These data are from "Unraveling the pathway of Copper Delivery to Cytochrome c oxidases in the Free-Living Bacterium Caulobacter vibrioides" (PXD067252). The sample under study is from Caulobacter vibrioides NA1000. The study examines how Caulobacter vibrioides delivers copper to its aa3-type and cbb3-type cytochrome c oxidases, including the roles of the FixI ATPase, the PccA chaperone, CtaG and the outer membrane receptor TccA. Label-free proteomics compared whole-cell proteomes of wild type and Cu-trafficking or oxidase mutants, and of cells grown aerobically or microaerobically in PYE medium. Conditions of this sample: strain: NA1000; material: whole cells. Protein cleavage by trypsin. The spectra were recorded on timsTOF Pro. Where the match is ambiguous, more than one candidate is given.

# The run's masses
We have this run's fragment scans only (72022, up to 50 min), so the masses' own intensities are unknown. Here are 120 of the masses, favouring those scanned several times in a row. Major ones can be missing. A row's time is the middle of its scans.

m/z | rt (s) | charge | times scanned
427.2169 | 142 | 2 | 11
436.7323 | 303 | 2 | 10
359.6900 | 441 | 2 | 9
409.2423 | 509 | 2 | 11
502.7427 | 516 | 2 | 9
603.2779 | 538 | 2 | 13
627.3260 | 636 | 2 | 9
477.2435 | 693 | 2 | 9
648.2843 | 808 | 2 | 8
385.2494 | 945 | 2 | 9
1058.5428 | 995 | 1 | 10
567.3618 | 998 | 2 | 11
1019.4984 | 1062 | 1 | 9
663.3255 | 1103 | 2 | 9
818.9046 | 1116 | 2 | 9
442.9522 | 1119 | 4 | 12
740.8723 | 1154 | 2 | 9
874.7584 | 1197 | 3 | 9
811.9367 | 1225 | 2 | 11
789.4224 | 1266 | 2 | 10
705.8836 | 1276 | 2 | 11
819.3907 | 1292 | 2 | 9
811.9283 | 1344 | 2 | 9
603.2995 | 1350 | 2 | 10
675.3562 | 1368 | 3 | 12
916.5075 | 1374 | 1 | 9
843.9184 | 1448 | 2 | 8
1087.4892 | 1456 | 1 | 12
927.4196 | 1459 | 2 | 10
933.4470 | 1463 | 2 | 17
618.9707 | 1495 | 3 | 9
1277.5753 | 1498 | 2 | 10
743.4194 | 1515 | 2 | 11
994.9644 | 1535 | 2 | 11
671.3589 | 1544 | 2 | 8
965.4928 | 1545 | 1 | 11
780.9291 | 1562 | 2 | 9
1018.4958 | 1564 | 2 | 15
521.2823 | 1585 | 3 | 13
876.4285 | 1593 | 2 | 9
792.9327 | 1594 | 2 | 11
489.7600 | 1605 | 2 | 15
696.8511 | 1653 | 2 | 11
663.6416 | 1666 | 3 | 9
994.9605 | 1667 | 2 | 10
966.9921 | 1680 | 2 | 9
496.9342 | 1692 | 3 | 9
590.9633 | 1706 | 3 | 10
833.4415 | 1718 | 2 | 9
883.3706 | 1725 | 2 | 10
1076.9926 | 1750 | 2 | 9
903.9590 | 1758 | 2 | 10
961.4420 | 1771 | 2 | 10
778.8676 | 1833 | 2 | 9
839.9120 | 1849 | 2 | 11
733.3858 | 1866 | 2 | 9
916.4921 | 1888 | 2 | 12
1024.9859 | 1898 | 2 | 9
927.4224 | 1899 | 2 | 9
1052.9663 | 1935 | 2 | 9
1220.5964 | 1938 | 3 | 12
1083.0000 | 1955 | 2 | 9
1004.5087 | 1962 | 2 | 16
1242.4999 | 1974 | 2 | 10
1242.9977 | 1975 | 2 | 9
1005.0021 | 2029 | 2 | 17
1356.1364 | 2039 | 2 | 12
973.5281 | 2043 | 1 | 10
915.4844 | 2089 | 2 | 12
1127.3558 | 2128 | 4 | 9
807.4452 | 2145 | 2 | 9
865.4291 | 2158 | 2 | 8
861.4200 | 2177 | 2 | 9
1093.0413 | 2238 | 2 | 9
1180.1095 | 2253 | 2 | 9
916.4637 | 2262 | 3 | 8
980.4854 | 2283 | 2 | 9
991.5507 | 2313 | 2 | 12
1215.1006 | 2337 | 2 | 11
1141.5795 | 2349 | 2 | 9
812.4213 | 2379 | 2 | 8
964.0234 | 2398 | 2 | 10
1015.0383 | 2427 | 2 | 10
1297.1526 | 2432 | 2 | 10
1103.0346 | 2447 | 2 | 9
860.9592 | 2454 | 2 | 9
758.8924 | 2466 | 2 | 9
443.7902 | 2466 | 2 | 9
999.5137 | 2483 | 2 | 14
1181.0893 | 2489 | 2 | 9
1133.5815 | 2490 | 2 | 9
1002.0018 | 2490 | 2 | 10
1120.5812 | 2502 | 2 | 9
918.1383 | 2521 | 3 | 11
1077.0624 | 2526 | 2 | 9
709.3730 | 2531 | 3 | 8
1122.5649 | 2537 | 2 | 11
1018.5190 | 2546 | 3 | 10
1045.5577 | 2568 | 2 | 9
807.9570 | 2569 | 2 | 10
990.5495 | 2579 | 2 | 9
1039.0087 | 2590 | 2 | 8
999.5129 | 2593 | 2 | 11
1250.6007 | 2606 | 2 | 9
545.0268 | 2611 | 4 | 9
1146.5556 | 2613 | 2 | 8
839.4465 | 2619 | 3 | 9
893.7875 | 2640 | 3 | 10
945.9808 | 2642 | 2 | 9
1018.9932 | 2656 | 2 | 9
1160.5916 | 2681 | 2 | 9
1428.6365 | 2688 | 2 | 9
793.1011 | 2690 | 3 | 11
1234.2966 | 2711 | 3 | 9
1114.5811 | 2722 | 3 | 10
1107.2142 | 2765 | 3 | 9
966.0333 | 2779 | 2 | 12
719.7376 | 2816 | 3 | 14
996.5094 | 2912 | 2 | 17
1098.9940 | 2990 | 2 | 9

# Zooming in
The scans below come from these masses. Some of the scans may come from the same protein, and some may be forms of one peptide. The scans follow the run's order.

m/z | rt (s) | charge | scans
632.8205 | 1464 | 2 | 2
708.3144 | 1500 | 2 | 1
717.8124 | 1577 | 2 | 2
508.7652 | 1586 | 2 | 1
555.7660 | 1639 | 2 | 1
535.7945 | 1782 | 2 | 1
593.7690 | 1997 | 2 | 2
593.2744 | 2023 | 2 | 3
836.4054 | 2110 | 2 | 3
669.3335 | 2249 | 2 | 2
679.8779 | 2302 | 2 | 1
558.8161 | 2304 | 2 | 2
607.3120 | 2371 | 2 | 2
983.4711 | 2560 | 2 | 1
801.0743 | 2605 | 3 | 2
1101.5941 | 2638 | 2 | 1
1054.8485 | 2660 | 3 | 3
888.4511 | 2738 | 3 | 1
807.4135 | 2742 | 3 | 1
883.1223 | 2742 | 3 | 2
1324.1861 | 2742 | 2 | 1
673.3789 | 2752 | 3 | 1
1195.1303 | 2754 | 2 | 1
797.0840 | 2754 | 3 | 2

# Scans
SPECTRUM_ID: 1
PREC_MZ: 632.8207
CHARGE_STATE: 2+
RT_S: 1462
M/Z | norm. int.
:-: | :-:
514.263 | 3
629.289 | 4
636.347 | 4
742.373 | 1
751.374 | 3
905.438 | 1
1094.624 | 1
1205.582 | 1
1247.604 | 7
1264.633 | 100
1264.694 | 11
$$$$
Labelled peaks:
514.263  y_4-NH3
1264.633  prec
Call: REYERNIER, probability 0.60
Protein: Aconitate hydratase (acnA, A0A0H3CE29), if the peptide is right

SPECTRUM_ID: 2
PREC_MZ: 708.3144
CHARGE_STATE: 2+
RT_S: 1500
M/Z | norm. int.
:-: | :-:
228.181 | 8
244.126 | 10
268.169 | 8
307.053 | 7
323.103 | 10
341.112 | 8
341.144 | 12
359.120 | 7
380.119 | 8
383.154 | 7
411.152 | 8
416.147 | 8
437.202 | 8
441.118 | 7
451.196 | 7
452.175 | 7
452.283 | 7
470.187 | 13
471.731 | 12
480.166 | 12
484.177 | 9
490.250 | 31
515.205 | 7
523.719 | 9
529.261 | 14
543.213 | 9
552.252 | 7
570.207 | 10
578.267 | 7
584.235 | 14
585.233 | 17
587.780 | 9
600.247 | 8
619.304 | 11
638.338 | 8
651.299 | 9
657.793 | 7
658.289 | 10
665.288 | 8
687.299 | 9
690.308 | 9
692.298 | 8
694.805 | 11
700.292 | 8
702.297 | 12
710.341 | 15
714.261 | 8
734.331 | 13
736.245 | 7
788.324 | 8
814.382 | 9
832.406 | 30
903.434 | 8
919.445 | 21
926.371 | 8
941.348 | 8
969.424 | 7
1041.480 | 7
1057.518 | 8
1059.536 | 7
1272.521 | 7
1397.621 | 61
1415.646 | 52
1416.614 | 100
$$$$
Labelled peaks:
490.250  y_4
619.304  y_5 +E
832.406  y_7 +VN
919.445  y_8 +S
651.299  y_12^2
341.112  b_3 +NED[-18.0106]
584.235  b_6 +GVS
926.371  b_9 +VNE
814.382  y_7-H2O
1057.518  y_10-H2O
529.261  y_10-H2O^2
578.267  y_11-NH3^2
323.103  b_3-H2O
380.119  b_4-H2O
480.166  b_5-NH3
665.288  b_7-H2O
359.120  internal-NED
Call: NED[-18.0106]GVSVNEDDLK, probability 0.20; else NEDGVS[-18.0106]VNEDDLK, probability 0.15; else NE[-18.0106]DGVSVNEDDLK, probability 0.15
Too few site-determining ions to place the modification firmly.
Protein: Aconitate hydratase (acnA, A0A0H3CE29), if the peptide is right

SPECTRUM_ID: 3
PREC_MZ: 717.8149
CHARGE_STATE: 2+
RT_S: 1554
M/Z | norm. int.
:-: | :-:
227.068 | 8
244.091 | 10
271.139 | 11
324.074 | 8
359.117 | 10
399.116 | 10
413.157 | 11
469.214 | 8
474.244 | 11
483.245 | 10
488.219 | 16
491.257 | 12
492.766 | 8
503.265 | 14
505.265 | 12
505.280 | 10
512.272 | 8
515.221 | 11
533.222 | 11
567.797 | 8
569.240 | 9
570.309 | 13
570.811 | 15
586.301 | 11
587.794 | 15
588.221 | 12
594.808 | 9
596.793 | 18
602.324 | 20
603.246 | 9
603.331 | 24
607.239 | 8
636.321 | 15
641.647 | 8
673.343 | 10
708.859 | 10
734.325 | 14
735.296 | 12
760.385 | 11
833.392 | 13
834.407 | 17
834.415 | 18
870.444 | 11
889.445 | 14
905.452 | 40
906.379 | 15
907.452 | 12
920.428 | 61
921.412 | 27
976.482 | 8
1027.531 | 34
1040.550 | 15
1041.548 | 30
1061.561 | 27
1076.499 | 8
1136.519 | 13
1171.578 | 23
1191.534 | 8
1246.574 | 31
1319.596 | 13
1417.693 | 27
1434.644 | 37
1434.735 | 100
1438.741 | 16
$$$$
Labelled peaks:
734.325  y_6
833.392  y_7 +V
920.428  y_8 +S
1076.499  y_10 +GV
1191.534  y_11 +D
244.091  b_2 +NE
359.117  b_3 +D
227.068  b_2-NH3
399.116  b_4-NH3
Call: NEDGVSVN[+0.9840]EDDLK, probability 0.75
Protein: Aconitate hydratase (acnA, A0A0H3CE29), if the peptide is right

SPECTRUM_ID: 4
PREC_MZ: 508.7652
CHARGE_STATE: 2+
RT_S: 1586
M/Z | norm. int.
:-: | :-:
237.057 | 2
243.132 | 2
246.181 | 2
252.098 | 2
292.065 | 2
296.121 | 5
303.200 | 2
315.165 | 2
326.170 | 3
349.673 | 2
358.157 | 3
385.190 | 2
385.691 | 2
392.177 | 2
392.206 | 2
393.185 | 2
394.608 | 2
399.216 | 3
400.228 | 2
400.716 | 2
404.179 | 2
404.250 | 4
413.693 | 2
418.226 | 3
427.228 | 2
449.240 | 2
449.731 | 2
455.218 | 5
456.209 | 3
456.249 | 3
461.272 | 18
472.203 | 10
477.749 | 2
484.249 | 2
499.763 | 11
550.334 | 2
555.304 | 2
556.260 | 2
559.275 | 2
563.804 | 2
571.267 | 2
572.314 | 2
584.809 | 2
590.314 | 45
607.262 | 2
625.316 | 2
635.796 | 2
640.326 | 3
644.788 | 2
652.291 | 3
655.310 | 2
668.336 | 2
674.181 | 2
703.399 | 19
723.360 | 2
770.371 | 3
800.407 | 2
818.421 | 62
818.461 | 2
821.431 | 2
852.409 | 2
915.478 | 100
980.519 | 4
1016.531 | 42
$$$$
Labelled peaks:
404.250  y_4
461.272  y_5 +G
590.314  y_6 +E
703.399  y_7 +I
818.421  y_8 +D
915.478  y_9 +P
556.260  b_5
449.240  y_9-H2O^2
449.731  y_9-NH3^2
296.121  b_3-H2O
652.291  b_7-H2O
852.409  b_9-H2O
499.763  prec-H2O^2
1016.531  prec
243.132  internal-IE
315.165  internal-GGVT
326.170  internal-PDI
Call: TPDIEGGVTK, probability 0.99
Protein: Aconitate hydratase (acnA, A0A0H3CE29)

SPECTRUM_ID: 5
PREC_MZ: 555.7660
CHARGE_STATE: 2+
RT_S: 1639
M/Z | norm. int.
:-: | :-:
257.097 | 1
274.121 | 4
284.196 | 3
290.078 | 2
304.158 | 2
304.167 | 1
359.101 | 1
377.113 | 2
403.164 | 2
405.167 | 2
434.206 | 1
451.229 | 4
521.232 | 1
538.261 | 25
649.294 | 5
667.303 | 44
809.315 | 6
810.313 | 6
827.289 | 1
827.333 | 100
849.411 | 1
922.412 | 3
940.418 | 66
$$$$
Labelled peaks:
304.158  y_2 +ER
451.229  y_3 +F
538.261  y_4 +S
667.303  y_5 +E
827.333  y_6 +C[+57.0215]
940.418  y_7 +I
284.196  b_3 +AVI
434.206  y_3-NH3
521.232  y_4-NH3
649.294  y_5-H2O
810.313  y_6-NH3
405.167  y_6-H2O^2
922.412  y_7-H2O
274.121  internal-IC[+57.0215]
290.078  internal-C[+57.0215]E
359.101  internal-C[+57.0215]ES-H2O
377.113  internal-C[+57.0215]ES
403.164  internal-IC[+57.0215]E
Call: AVIC[+57.0215]ESFER, probability 0.99
Protein: Aconitate hydratase (acnA, A0A0H3CE29)

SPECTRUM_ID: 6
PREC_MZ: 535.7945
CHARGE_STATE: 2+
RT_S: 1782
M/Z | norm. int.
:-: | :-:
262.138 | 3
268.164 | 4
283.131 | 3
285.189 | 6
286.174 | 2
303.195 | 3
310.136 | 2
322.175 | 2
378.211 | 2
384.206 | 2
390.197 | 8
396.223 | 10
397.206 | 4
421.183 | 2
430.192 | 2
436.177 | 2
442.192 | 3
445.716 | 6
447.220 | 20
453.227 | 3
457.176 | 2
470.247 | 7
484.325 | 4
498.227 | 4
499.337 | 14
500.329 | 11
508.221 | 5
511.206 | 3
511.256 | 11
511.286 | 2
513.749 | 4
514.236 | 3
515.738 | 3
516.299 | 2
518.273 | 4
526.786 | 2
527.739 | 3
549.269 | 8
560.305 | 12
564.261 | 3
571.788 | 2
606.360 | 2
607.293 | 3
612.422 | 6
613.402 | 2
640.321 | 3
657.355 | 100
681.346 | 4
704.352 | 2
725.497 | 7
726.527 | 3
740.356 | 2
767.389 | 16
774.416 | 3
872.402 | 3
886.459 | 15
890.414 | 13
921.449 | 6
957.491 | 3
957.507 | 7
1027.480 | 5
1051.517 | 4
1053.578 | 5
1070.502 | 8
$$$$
Labelled peaks:
262.138  y_2 +DK
390.197  y_3 +Q
447.220  y_4 +G
560.305  y_5 +I
657.355  y_6 +P
886.459  y_8 +TQ
957.507  y_9 +A
286.174  b_3 +LAT
511.286  b_5 +QP
430.192  y_4-NH3
640.321  y_6-NH3
384.206  y_7-H2O^2
470.247  y_9-H2O^2
268.164  b_3-H2O
396.223  b_4-H2O
397.206  b_4-NH3
606.360  b_6-H2O
526.786  prec-H2O^2
Call: LATQPIGQDK, probability 0.99
Protein: Aconitate hydratase (acnA, A0A0H3CE29)

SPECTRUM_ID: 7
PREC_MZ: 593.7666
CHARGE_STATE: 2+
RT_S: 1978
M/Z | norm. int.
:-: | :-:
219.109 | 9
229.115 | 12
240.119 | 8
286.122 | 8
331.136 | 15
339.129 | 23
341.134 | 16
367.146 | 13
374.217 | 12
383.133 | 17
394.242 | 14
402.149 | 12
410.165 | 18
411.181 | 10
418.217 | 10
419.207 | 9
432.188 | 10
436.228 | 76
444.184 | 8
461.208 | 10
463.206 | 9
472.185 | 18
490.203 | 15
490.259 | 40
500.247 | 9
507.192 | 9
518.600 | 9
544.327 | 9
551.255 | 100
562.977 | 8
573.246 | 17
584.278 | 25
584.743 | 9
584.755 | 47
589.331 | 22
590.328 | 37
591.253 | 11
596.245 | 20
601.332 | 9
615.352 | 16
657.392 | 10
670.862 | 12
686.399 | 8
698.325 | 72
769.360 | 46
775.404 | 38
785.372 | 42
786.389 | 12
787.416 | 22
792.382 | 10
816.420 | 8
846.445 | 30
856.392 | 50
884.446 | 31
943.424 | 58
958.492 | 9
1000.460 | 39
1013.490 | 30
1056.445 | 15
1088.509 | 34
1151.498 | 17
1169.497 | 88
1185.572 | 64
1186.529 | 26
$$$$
Labelled peaks:
436.228  y_3 +NFR
551.255  y_4 +N[+0.9840]
698.325  y_5 +F
769.360  y_6 +A
856.392  y_7 +S
943.424  y_8 +S
331.136  b_3 +WGS
418.217  y_3-H2O
419.207  y_3-NH3
463.206  y_8-H2O^2
584.755  prec-H2O^2
1186.529  prec
Call: WGSSAFN[+0.9840]NFR, probability 0.99
Protein: Aconitate hydratase (acnA, A0A0H3CE29)

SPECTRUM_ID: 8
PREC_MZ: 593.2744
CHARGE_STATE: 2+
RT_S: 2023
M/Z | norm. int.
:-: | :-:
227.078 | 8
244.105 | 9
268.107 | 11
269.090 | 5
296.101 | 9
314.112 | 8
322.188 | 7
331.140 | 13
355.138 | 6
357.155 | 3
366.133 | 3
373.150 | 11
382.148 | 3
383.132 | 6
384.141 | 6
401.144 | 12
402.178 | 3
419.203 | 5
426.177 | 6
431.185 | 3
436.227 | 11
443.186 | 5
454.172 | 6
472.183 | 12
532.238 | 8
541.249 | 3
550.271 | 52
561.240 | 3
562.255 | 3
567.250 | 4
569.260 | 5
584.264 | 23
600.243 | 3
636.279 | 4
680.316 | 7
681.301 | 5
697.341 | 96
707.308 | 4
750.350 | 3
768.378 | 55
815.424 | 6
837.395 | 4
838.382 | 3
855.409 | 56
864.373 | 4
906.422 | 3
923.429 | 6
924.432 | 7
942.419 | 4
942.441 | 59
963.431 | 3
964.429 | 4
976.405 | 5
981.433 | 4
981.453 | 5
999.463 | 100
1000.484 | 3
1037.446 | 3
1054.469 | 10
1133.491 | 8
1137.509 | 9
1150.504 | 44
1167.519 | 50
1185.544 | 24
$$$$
Against scan 7, the neutral mass is about 0.98 Da lighter. Recurring here: that scan's b_3 and y_3. Shifted by that mass: that scan's y_4 to 550.271, y_5 to 697.341, y_6 to 768.378, y_7 to 855.409, y_8 to 942.441.
Labelled peaks:
322.188  y_2 +FR
436.227  y_3 +N
550.271  y_4 +N
697.341  y_5 +F
768.378  y_6 +A
855.409  y_7 +S
942.441  y_8 +S
999.463  y_9 +G
244.105  b_2 +WG
331.140  b_3 +S
636.279  b_6 +SAF
419.203  y_3-NH3
680.316  y_5-NH3
837.395  y_7-H2O
838.382  y_7-NH3
924.432  y_8-H2O
981.453  y_9-H2O
584.264  prec-H2O^2
1185.544  prec
Call: WGSSAFNNFR, probability 0.99
Protein: Aconitate hydratase (acnA, A0A0H3CE29)

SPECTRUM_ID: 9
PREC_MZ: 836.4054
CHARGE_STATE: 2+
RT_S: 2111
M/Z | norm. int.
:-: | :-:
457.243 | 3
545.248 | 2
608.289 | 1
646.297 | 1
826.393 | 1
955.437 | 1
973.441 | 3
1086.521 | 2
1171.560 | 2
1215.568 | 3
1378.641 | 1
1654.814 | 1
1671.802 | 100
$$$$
Labelled peaks:
457.243  y_3 +YFK
545.248  b_4
646.297  b_5 +T
973.441  b_8 +PTE
1086.521  b_9 +L
1215.568  b_10 +E
608.289  b_10^2
1378.641  b_11 +Y
826.393  b_7-H2O
955.437  b_8-H2O
1671.802  prec
Call: C[+57.0215]RIDTPTELEYFK, probability 0.99
Protein: Aconitate hydratase (acnA, A0A0H3CE29)

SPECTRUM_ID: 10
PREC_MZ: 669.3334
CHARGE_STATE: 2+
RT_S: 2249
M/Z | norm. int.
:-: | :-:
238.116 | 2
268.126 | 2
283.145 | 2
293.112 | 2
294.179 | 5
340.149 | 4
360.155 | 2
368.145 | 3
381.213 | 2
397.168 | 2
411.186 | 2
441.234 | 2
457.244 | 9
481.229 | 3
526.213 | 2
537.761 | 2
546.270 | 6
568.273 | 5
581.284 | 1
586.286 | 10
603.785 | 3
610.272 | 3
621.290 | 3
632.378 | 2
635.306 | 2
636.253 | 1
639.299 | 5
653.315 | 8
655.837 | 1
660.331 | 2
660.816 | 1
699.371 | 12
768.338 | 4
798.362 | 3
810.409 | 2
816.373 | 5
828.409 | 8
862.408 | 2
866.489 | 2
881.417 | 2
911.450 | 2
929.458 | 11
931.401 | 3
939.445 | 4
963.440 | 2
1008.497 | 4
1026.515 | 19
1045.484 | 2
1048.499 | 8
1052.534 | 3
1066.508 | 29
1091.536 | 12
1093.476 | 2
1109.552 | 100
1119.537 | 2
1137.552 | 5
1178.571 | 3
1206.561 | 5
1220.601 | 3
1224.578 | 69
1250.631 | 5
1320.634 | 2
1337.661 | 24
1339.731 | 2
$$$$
Against scan 9, this peptide measures about 334.14 Da lighter. Shared peaks include that scan's y_3. Moved by the same mass: scan 9's b_8 to 639.299 (b_6 here), b_10 to 881.417 (b_8 here).
Labelled peaks:
294.179  y_2 +FK
457.244  y_3 +Y
586.286  y_4 +E
699.371  y_5 +L
828.409  y_6 +E
929.458  y_7 +T
1026.515  y_8 +P
1109.552  y_9 +T[-18.0106]
1224.578  y_10 +D
639.299  b_6
881.417  b_8 +LE
568.273  y_4-H2O
810.409  y_6-H2O
911.450  y_7-H2O
1008.497  y_8-H2O
1091.536  y_9-H2O
546.270  y_9-H2O^2
1206.561  y_10-H2O
603.785  y_10-H2O^2
621.290  b_6-H2O
660.331  prec-H2O^2
660.816  prec-NH3^2
1337.661  prec
293.112  internal-EY
411.186  internal-T[-18.0106]PTE
441.234  internal-PTEL
Call: IDT[-18.0106]PTELEYFK, probability 0.90
Protein: Aconitate hydratase (acnA, A0A0H3CE29)

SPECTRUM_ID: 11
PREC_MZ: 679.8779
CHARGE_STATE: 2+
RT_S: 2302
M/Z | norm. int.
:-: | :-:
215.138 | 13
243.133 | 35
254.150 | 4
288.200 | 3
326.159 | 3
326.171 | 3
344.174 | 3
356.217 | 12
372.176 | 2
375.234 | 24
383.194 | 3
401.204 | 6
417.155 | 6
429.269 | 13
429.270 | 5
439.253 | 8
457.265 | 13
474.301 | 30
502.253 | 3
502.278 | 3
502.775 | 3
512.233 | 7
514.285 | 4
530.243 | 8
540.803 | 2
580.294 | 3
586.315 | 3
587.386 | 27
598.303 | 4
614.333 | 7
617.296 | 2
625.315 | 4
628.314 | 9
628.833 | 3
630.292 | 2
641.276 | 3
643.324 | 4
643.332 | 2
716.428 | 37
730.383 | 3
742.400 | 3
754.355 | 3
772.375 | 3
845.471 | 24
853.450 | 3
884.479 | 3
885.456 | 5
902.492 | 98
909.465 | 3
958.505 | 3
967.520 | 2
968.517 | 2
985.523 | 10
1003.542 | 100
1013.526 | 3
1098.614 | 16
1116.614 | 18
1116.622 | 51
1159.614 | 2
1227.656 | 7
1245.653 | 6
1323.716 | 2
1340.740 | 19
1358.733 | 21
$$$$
Labelled peaks:
288.200  y_2 +IR
375.234  y_3 +S
474.301  y_4 +V
587.386  y_5 +I
716.428  y_6 +E
845.471  y_7 +E
902.492  y_8 +G
1003.542  y_9 +T
502.278  y_9^2
1116.622  y_10 +L
1245.653  y_11 +E
243.133  b_2 +LE
356.217  b_3 +L
457.265  b_4 +T
514.285  b_5 +G
643.332  b_6 +E
772.375  b_7 +E
885.456  b_8 +I
884.479  y_8-H2O
985.523  y_9-H2O
1098.614  y_10-H2O
1227.656  y_11-H2O
614.333  y_11-H2O^2
439.253  b_4-H2O
625.315  b_6-H2O
754.355  b_7-H2O
215.138  a_2
429.270  a_4
372.176  internal-EEI
401.204  internal-ELTG
502.775  y_9^2 13C
Call: LELTGEEIVSIR, probability 0.99
Protein: Aconitate hydratase (acnA, A0A0H3CE29)

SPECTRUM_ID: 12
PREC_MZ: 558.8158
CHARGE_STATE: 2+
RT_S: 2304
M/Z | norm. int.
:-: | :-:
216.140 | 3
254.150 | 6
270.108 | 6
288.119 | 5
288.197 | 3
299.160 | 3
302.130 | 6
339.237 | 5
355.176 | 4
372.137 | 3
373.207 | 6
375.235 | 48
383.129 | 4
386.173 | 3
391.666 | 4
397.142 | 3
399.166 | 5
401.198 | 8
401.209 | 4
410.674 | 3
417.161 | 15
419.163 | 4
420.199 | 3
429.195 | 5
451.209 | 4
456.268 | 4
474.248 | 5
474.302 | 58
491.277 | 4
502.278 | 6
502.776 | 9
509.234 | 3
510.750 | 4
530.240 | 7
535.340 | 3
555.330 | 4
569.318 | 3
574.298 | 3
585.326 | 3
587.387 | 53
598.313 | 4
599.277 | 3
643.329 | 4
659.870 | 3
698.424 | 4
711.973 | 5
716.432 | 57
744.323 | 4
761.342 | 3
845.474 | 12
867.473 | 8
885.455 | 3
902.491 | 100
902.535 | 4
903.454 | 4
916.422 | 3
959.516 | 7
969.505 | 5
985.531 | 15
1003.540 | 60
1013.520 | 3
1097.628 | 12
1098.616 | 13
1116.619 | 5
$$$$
Relative to scan 11, the neutral mass is about 242.12 Da lighter. The peaks in common include scan 11's y_3, y_4, y_5, y_6, y_7, y_8, y_9 and y_9^2. Moved by the same mass: scan 11's b_6 to 401.198 (b_4 here), b_7 to 530.240 (b_5 here), b_8 to 643.329 (b_6 here).
Labelled peaks:
375.235  y_3 +SIR
474.302  y_4 +V
587.387  y_5 +I
716.432  y_6 +E
845.474  y_7 +E
902.491  y_8 +G
1003.540  y_9 +T
502.278  y_9^2
401.198  b_4
530.240  b_5 +E
643.329  b_6 +I
698.424  y_6-H2O
885.455  y_8-NH3
985.531  y_9-H2O
254.150  b_3-H2O
373.207  a_4
1116.619  prec
270.108  internal-TGE-H2O
288.119  internal-TGE
417.161  internal-TGEE
429.195  internal-GEEI
Call: LTGEEIVSIR, probability 0.99
Protein: Aconitate hydratase (acnA, A0A0H3CE29)

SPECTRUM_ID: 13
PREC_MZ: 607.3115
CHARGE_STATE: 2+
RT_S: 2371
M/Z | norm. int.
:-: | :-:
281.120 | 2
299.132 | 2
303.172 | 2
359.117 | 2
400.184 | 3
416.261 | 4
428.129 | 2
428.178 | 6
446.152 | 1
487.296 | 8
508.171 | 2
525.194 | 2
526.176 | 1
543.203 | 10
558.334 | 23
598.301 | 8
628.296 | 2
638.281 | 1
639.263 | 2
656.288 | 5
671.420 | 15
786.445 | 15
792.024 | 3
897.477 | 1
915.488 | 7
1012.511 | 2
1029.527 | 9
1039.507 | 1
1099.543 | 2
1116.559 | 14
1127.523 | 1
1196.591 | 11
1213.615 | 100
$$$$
Labelled peaks:
303.172  y_2 +QR
416.261  y_3 +L
487.296  y_4 +A
558.334  y_5 +A
671.420  y_6 +I
786.445  y_7 +D
915.488  y_8 +E
1029.527  y_9 +N
1116.559  y_10 +S
299.132  b_3 +PSN
428.178  b_4 +E
543.203  b_5 +D
656.288  b_6 +I
1039.507  b_10
897.477  y_8-H2O
1012.511  y_9-NH3
1099.543  y_10-NH3
281.120  b_3-H2O
525.194  b_5-H2O
526.176  b_5-NH3
638.281  b_6-H2O
639.263  b_6-NH3
400.184  a_4
628.296  a_6
598.301  prec-H2O^2
1213.615  prec
359.117  internal-NED
446.152  internal-SNED
Call: PSNEDIAALQR, probability 0.99
Protein: Aconitate hydratase (acnA, A0A0H3CE29)

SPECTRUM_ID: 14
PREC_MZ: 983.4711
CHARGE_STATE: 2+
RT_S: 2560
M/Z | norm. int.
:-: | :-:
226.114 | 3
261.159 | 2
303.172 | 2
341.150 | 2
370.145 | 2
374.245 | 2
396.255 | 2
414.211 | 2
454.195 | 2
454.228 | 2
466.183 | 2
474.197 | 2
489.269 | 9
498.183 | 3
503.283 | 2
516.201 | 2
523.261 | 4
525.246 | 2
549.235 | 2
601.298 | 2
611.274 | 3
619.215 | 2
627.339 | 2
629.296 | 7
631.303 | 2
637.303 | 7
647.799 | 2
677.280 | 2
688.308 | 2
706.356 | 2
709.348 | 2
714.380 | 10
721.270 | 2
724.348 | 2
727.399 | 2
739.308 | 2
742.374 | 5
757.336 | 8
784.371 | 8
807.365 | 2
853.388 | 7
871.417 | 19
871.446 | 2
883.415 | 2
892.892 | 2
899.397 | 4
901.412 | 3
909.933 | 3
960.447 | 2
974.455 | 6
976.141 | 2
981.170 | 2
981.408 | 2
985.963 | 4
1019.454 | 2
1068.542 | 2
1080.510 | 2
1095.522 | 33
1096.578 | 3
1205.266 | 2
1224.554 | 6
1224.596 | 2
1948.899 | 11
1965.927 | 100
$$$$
Labelled peaks:
523.261  y_5
637.303  y_6 +N
784.371  y_7 +F
899.397  y_8 +D
1095.522  y_10 +PV
1224.554  y_11 +E
853.388  y_16^2
909.933  y_17^2 +L
261.159  b_2 +FL
374.245  b_3 +I
489.269  b_4 +D
742.374  b_7 +N[-17.0265]GV
871.417  b_8 +E
714.380  a_7
974.455  prec-H2O^2
1965.927  prec
Call: FLIDN[-17.0265]GVEPVDFNGYGAR, probability 0.70
Protein: Aconitate hydratase (acnA, A0A0H3CE29), if the peptide is right

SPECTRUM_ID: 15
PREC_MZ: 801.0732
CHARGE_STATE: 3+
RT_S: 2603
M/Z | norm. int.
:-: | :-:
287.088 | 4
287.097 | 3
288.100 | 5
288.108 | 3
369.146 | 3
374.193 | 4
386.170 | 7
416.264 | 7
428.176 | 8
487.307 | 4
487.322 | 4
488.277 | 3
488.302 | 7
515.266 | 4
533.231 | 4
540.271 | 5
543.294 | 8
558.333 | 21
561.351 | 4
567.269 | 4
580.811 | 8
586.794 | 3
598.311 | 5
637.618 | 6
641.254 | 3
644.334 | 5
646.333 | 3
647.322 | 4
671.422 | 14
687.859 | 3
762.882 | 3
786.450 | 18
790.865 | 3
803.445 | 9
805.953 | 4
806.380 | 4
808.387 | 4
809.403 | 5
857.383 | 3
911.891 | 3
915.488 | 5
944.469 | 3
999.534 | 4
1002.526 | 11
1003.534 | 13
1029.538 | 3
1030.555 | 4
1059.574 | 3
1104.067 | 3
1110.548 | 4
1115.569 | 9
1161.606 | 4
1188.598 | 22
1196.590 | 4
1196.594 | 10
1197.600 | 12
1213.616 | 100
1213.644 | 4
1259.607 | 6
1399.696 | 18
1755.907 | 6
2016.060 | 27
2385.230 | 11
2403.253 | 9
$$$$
Compared with scan 13, the neutral mass is about 1187.59 Da heavier. Recurring here: scan 13's y_3, y_4, y_5, y_6, y_7, y_8 and y_9.
Labelled peaks:
416.264  y_3 +LQR
487.307  y_4 +A
558.333  y_5 +A
671.422  y_6 +I
786.450  y_7 +D
915.488  y_8 +E
1029.538  y_9 +N
515.266  y_9^2
1213.616  y_11 +PS
1399.696  y_12 +W
1755.907  y_15 +KDI
2016.060  y_17 +FL
1115.569  y_19^2 +DV
287.097  b_3 +GND
386.170  b_4 +V
533.231  b_5 +F
1002.526  b_9
1188.598  b_10 +W
808.387  b_14^2
1196.590  y_11-NH3
598.311  y_11-H2O^2
999.534  y_17-H2O^2
369.146  b_4-NH3
857.383  b_15-NH3^2
428.176  internal-PSNE
543.294  internal-KDIW
1003.534  b_9 13C
Call: GNDVFLKDIWPSNEDIAALQR, probability 0.99
Protein: Aconitate hydratase (acnA, A0A0H3CE29)

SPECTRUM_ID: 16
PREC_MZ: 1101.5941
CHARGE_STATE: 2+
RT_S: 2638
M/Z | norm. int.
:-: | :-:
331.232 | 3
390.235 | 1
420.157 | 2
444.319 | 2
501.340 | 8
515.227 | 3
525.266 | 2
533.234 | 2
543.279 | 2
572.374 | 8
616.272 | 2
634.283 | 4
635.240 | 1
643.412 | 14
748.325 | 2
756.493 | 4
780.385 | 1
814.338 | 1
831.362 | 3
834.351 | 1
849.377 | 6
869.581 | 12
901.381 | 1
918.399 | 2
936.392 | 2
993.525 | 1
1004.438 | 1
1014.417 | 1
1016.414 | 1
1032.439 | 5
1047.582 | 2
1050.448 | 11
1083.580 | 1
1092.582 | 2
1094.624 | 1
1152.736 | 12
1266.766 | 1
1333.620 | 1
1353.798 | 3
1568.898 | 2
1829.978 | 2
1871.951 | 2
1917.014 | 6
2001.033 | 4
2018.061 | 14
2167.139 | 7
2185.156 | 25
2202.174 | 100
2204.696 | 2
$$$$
Labelled peaks:
331.232  y_3 +LAK
444.319  y_4 +L
501.340  y_5 +G
572.374  y_6 +A
643.412  y_7 +A
756.493  y_8 +I
869.581  y_9 +L
1152.736  y_12 +PSV
1266.766  y_13 +N
1353.798  y_14 +S
1568.898  y_16 +NT
1829.978  y_18 +C[+57.0215]T
1917.014  y_19 +S
2018.061  y_20 +T
533.234  b_5
634.283  b_6 +T
748.325  b_7 +N
849.377  b_8 +T
936.392  b_9 +S
1050.448  b_10 +N
1333.620  b_13 +PSV
1871.951  b_19
2001.033  y_20-NH3
515.227  b_5-H2O
616.272  b_6-H2O
831.362  b_8-H2O
918.399  b_9-H2O
1032.439  b_10-H2O
1092.582  prec-H2O^2
2202.174  prec
Call: AITSC[+57.0215]TNTSNPSVLIAAGLLAK, probability 0.99
Protein: Aconitate hydratase (acnA, A0A0H3CE29)

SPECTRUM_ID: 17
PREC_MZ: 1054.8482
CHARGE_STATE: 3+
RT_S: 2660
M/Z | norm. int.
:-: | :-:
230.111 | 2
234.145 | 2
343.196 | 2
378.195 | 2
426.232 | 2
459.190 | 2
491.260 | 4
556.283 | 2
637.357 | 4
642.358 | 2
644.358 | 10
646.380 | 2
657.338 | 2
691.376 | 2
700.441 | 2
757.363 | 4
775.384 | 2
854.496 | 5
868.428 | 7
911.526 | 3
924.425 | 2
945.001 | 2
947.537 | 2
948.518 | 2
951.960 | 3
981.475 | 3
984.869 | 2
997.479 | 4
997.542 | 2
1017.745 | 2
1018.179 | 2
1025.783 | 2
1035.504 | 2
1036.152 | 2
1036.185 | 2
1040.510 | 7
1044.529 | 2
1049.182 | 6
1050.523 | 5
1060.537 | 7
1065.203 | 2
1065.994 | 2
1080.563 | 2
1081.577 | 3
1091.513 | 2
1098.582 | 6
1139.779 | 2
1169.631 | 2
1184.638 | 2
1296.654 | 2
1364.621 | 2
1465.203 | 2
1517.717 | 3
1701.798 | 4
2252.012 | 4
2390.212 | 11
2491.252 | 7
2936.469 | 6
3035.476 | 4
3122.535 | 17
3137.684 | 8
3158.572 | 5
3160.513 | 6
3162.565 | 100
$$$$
Labelled peaks:
234.145  y_2 +SK
644.358  y_6
854.496  y_8 +PL
911.526  y_9 +G
1169.631  y_12 +GNS
868.428  b_8
491.260  b_9^2 +L
1080.563  b_10 +V
1517.717  b_14
1701.798  b_16-H2O
Call: HLDALGFNLVGYGC[+57.0215]TTC[+57.0215]IGNSGPLPEAISK isolated at M+1, probability 0.45; else HLDALGFNLVGYGC[+57.0215]TTC[+57.0215]IGN[+0.9840]SGPLPEAISK, probability 0.30
A deamidated peptide is hard to tell from a heavier isotope of the unmodified one.
Protein: Aconitate hydratase (acnA, A0A0H3CE29), if the peptide is right

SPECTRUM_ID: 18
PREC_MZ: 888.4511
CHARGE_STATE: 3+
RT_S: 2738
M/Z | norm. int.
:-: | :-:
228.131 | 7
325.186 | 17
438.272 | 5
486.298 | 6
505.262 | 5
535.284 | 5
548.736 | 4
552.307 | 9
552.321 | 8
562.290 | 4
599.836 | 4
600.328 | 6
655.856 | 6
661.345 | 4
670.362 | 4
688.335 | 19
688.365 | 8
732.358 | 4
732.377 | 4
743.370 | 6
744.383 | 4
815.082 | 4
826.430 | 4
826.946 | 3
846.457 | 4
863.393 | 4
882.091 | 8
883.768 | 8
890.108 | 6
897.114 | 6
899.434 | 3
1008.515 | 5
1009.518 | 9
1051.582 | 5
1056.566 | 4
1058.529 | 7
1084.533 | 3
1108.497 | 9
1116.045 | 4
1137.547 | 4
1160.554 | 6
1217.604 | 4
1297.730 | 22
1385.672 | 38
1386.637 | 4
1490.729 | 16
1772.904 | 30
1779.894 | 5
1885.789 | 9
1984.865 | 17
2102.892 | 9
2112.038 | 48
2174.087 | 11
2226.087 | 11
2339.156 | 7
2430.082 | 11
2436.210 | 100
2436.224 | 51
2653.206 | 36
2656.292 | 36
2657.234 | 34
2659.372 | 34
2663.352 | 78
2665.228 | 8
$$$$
Labelled peaks:
562.290  y_5
2112.038  y_19
2226.087  y_20 +N
2339.156  y_21 +L
2436.224  y_22 +P
228.131  b_2 +IN
325.186  b_3 +P
438.272  b_4 +L
552.321  b_5 +N
535.284  b_5-NH3
1116.045  b_20-H2O^2
2663.352  prec
Call: INPLNPVDLVIDHSVM[+15.9949]VDNFGNPK, probability 0.60
Protein: Aconitate hydratase (acnA, A0A0H3CE29), if the peptide is right

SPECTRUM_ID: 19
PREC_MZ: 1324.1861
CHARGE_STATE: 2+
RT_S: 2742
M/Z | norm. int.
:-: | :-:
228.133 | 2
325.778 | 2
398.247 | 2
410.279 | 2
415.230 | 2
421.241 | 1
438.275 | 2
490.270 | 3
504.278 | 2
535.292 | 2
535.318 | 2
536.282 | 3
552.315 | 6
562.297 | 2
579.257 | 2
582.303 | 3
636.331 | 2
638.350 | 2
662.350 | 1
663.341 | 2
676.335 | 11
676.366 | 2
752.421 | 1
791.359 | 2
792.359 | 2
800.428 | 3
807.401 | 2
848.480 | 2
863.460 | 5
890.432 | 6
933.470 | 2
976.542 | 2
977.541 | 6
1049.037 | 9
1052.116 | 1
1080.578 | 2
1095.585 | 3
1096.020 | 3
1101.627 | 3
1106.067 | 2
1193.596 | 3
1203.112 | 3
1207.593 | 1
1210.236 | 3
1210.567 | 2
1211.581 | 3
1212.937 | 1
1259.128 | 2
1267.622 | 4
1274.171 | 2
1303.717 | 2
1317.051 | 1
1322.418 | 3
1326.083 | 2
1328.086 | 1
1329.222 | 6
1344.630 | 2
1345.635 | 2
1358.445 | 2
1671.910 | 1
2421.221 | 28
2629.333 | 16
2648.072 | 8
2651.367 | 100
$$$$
Labelled peaks:
415.230  y_4
562.297  y_5 +F
676.335  y_6 +N
791.359  y_7 +D
890.432  y_8 +V
1207.593  y_11 +SVM
1344.630  y_12 +H
1267.622  y_23^2
228.133  b_2 +IN
438.275  b_4 +PL
552.315  b_5 +N
863.460  b_8 +PVD
976.542  b_9 +L
1303.717  b_12 +VID
1259.128  y_23-NH3^2
421.241  b_4-NH3
535.292  b_5-NH3
1193.596  b_22-H2O^2
1345.635  y_12 13C
Call: INPLNPVDLVIDHSVMVDNFGNPK, probability 0.99
Protein: Aconitate hydratase (acnA, A0A0H3CE29)

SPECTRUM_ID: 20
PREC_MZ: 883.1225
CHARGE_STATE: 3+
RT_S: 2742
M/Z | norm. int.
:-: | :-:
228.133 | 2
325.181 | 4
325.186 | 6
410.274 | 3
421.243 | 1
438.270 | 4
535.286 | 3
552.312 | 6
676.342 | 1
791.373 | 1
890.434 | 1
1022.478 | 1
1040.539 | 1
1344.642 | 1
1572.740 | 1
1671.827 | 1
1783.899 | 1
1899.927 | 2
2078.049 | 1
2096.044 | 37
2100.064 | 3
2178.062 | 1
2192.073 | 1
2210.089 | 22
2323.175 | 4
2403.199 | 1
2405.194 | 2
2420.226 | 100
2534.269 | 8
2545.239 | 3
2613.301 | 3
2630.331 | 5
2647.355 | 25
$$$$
Same neutral mass as scan 19, at another charge and at about the same time. The peaks in common include scan 19's b_2, b_4, b_5, y_6, y_7, y_8 and y_12.
Labelled peaks:
676.342  y_6
791.373  y_7 +D
890.434  y_8 +V
1344.642  y_12
1572.740  y_14 +ID
1671.827  y_15 +V
1899.927  y_17 +DL
2096.044  y_19 +PV
2210.089  y_20 +N
2323.175  y_21 +L
2420.226  y_22 +P
2534.269  y_23 +N
228.133  b_2 +IN
325.186  b_3 +P
438.270  b_4 +L
552.312  b_5 +N
2078.049  y_19-H2O
2192.073  y_20-H2O
2403.199  y_22-NH3
421.243  b_4-NH3
535.286  b_5-NH3
410.274  a_4
2647.355  prec
Call: INPLNPVDLVIDHSVMVDNFGNPK, probability 0.99
Protein: Aconitate hydratase (acnA, A0A0H3CE29)

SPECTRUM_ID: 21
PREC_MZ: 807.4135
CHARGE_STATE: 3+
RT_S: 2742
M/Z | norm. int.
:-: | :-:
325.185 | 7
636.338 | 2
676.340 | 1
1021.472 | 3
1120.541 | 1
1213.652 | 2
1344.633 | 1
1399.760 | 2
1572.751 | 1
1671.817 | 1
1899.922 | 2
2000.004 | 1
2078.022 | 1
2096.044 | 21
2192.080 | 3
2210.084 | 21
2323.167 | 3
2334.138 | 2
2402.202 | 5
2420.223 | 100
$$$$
Relative to scan 20, this peptide measures about 227.13 Da lighter. Shared peaks include scan 20's y_6, y_12, y_14, y_15, y_17, y_19, y_20 and y_21. Moved by the same mass: that scan's b_5 to 325.185 (b_3 here).
Labelled peaks:
676.340  y_6
1021.472  y_9 +MVD
1120.541  y_10 +V
1344.633  y_12 +HS
1572.751  y_14 +ID
1671.817  y_15 +V
1899.922  y_17 +DL
2096.044  y_19 +PV
2210.084  y_20 +N
2323.167  y_21 +L
325.185  b_3 +PLN
636.338  b_6 +PVD
1213.652  b_11
1399.760  b_13 +SV
2078.022  y_19-H2O
2192.080  y_20-H2O
2420.223  prec
Call: PLNPVDLVIDHSVMVDNFGNPK, probability 0.99
Protein: Aconitate hydratase (acnA, A0A0H3CE29)

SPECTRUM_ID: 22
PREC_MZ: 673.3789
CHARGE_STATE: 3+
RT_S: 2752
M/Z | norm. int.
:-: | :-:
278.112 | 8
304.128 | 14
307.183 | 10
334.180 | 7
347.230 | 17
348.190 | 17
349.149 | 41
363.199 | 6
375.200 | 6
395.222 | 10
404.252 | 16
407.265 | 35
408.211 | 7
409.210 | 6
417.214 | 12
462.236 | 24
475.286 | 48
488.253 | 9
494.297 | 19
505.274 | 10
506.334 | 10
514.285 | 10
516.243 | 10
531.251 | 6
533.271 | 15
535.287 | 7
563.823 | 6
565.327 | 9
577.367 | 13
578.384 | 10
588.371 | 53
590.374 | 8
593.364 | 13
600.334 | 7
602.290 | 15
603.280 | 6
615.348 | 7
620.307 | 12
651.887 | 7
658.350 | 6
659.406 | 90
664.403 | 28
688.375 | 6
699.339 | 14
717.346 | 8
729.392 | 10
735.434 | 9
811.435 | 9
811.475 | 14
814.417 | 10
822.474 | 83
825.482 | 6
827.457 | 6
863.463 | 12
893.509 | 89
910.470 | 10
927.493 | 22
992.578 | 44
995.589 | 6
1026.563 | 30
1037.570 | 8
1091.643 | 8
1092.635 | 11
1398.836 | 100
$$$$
Labelled peaks:
347.230  y_3 +SLK
404.252  y_4 +G
475.286  y_5 +A
588.371  y_6 +L
659.406  y_7 +A
822.474  y_8 +Y
893.509  y_9 +A
992.578  y_10 +V
1091.643  y_11 +V
1398.836  y_14 +PPL
349.149  b_3 +ANY
462.236  b_4 +L
533.271  b_5 +A
620.307  b_6 +S
717.346  b_7 +P
814.417  b_8 +P
927.493  b_9 +L
1026.563  b_10 +V
516.243  b_5-NH3
602.290  b_6-H2O
603.280  b_6-NH3
699.339  b_7-H2O
910.470  b_9-NH3
505.274  a_5
278.112  internal-NY
348.190  internal-YLA
407.265  internal-PPLV
506.334  internal-PPLVV
577.367  internal-PPLVVA
Call: ANYLASPPLVVAYALAGSLK, probability 0.99
Protein: Aconitate hydratase (acnA, A0A0H3CE29)

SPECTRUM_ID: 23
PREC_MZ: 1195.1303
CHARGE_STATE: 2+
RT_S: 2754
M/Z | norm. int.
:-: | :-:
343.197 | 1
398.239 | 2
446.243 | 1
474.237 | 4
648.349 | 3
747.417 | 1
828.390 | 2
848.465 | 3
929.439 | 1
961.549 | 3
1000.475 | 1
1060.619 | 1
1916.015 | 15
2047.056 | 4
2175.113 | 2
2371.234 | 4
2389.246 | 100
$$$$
Labelled peaks:
648.349  y_5
747.417  y_6 +V
848.465  y_7 +T
961.549  y_8 +L
1060.619  y_9 +V
1916.015  y_18
2047.056  y_19 +M
2175.113  y_21 +GA
343.197  b_4
474.237  b_5 +M
828.390  b_9
929.439  b_10 +T
1000.475  b_11 +A
446.243  a_5
2389.246  prec
Call: LTGAMPEGATATDLVLTVTQMLR, probability 0.99
Protein: Aconitate hydratase (acnA, A0A0H3CE29)

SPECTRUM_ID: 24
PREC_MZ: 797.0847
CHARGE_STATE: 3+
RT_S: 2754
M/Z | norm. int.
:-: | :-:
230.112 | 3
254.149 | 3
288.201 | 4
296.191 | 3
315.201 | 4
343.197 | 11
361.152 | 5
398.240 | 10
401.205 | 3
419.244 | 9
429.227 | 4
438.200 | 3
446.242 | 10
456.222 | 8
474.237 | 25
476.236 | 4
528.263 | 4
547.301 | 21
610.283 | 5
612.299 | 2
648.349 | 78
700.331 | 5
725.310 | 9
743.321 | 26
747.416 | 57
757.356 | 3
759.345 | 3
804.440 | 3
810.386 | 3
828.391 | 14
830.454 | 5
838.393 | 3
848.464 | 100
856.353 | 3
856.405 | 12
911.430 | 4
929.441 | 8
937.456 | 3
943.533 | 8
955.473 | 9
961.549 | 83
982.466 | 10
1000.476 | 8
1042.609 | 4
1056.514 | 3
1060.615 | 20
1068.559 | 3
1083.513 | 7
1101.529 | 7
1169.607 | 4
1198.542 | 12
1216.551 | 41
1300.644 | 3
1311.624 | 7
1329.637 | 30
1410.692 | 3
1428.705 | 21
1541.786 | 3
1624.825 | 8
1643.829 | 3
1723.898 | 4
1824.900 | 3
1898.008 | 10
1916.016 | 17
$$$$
Same neutral mass as scan 23, at another charge and at about the same time. The peaks in common include scan 23's b_10, b_11, y_5, y_6, y_7, y_8, y_9 and y_18.
Labelled peaks:
288.201  y_2 +LR
419.244  y_3 +M
547.301  y_4 +Q
648.349  y_5 +T
747.416  y_6 +V
848.464  y_7 +T
961.549  y_8 +L
1060.615  y_9 +V
1916.016  y_18
343.197  b_4
474.237  b_5 +M
700.331  b_7 +PE
757.356  b_8 +G
828.391  b_9 +A
929.441  b_10 +T
1000.476  b_11 +A
1101.529  b_12 +T
1216.551  b_13 +D
1329.637  b_14 +L
1428.705  b_15 +V
1541.786  b_16 +L
830.454  y_7-H2O
943.533  y_8-H2O
1042.609  y_9-H2O
1898.008  y_18-H2O
254.149  b_3-H2O
456.222  b_5-H2O
810.386  b_9-H2O
911.430  b_10-H2O
982.466  b_11-H2O
1083.513  b_12-H2O
1198.542  b_13-H2O
1311.624  b_14-H2O
1410.692  b_15-H2O
1624.825  b_17-H2O
1723.898  b_18-H2O
315.201  a_4
446.242  a_5
230.112  internal-TQ
361.152  internal-TQM
401.205  internal-ATDL
Call: LTGAMPEGATATDLVLTVTQMLR, probability 0.99
Protein: Aconitate hydratase (acnA, A0A0H3CE29)

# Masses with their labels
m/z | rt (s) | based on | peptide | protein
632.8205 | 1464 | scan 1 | REYERNIER (uncertain) | acnA, if the peptide is right
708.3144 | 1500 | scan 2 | NED[-18.0106]GVSVNEDDLK (only a guess) | acnA, if the peptide is right
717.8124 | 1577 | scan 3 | NEDGVSVN[+0.9840]EDDLK (uncertain) | acnA, if the peptide is right
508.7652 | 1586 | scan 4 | TPDIEGGVTK | acnA
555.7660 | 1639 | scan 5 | AVIC[+57.0215]ESFER | acnA
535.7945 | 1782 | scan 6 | LATQPIGQDK | acnA
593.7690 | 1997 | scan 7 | WGSSAFN[+0.9840]NFR | acnA
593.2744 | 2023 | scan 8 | WGSSAFNNFR | acnA
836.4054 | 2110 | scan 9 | C[+57.0215]RIDTPTELEYFK | acnA
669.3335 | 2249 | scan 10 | IDT[-18.0106]PTELEYFK | acnA
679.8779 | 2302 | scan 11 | LELTGEEIVSIR | acnA
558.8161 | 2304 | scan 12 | LTGEEIVSIR | acnA
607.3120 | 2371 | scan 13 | PSNEDIAALQR | acnA
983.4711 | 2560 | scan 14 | FLIDN[-17.0265]GVEPVDFNGYGAR (uncertain) | acnA, if the peptide is right
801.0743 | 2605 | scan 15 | GNDVFLKDIWPSNEDIAALQR | acnA
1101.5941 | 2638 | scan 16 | AITSC[+57.0215]TNTSNPSVLIAAGLLAK | acnA
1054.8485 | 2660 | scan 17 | HLDALGFNLVGYGC[+57.0215]TTC[+57.0215]IGNSGPLPEAISK isolated at M+1 (only a guess) | acnA, if the peptide is right
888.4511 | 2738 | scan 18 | INPLNPVDLVIDHSVM[+15.9949]VDNFGNPK (uncertain) | acnA, if the peptide is right
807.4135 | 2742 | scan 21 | PLNPVDLVIDHSVMVDNFGNPK | acnA
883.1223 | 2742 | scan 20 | INPLNPVDLVIDHSVMVDNFGNPK | acnA
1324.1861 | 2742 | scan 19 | INPLNPVDLVIDHSVMVDNFGNPK | acnA
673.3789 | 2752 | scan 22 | ANYLASPPLVVAYALAGSLK | acnA
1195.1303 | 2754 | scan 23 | LTGAMPEGATATDLVLTVTQMLR | acnA
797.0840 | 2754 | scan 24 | LTGAMPEGATATDLVLTVTQMLR | acnA

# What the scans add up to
- Scans 4, 5, 6, 7, 8, 9, 10, 11, 12, 13, 15, 16, 19, 20, 21, 22, 23 and 24: 15 peptides of Aconitate hydratase (acnA, A0A0H3CE29). These scans cover residues 119-142, 164-173, 256-278, 432-453, 547-566, 569-578, 580-600, 733-742, 794-802, 826-837 and 867-879 of its 895 residues. Scans 1, 2, 3, 14, 17 and 18 may belong here too.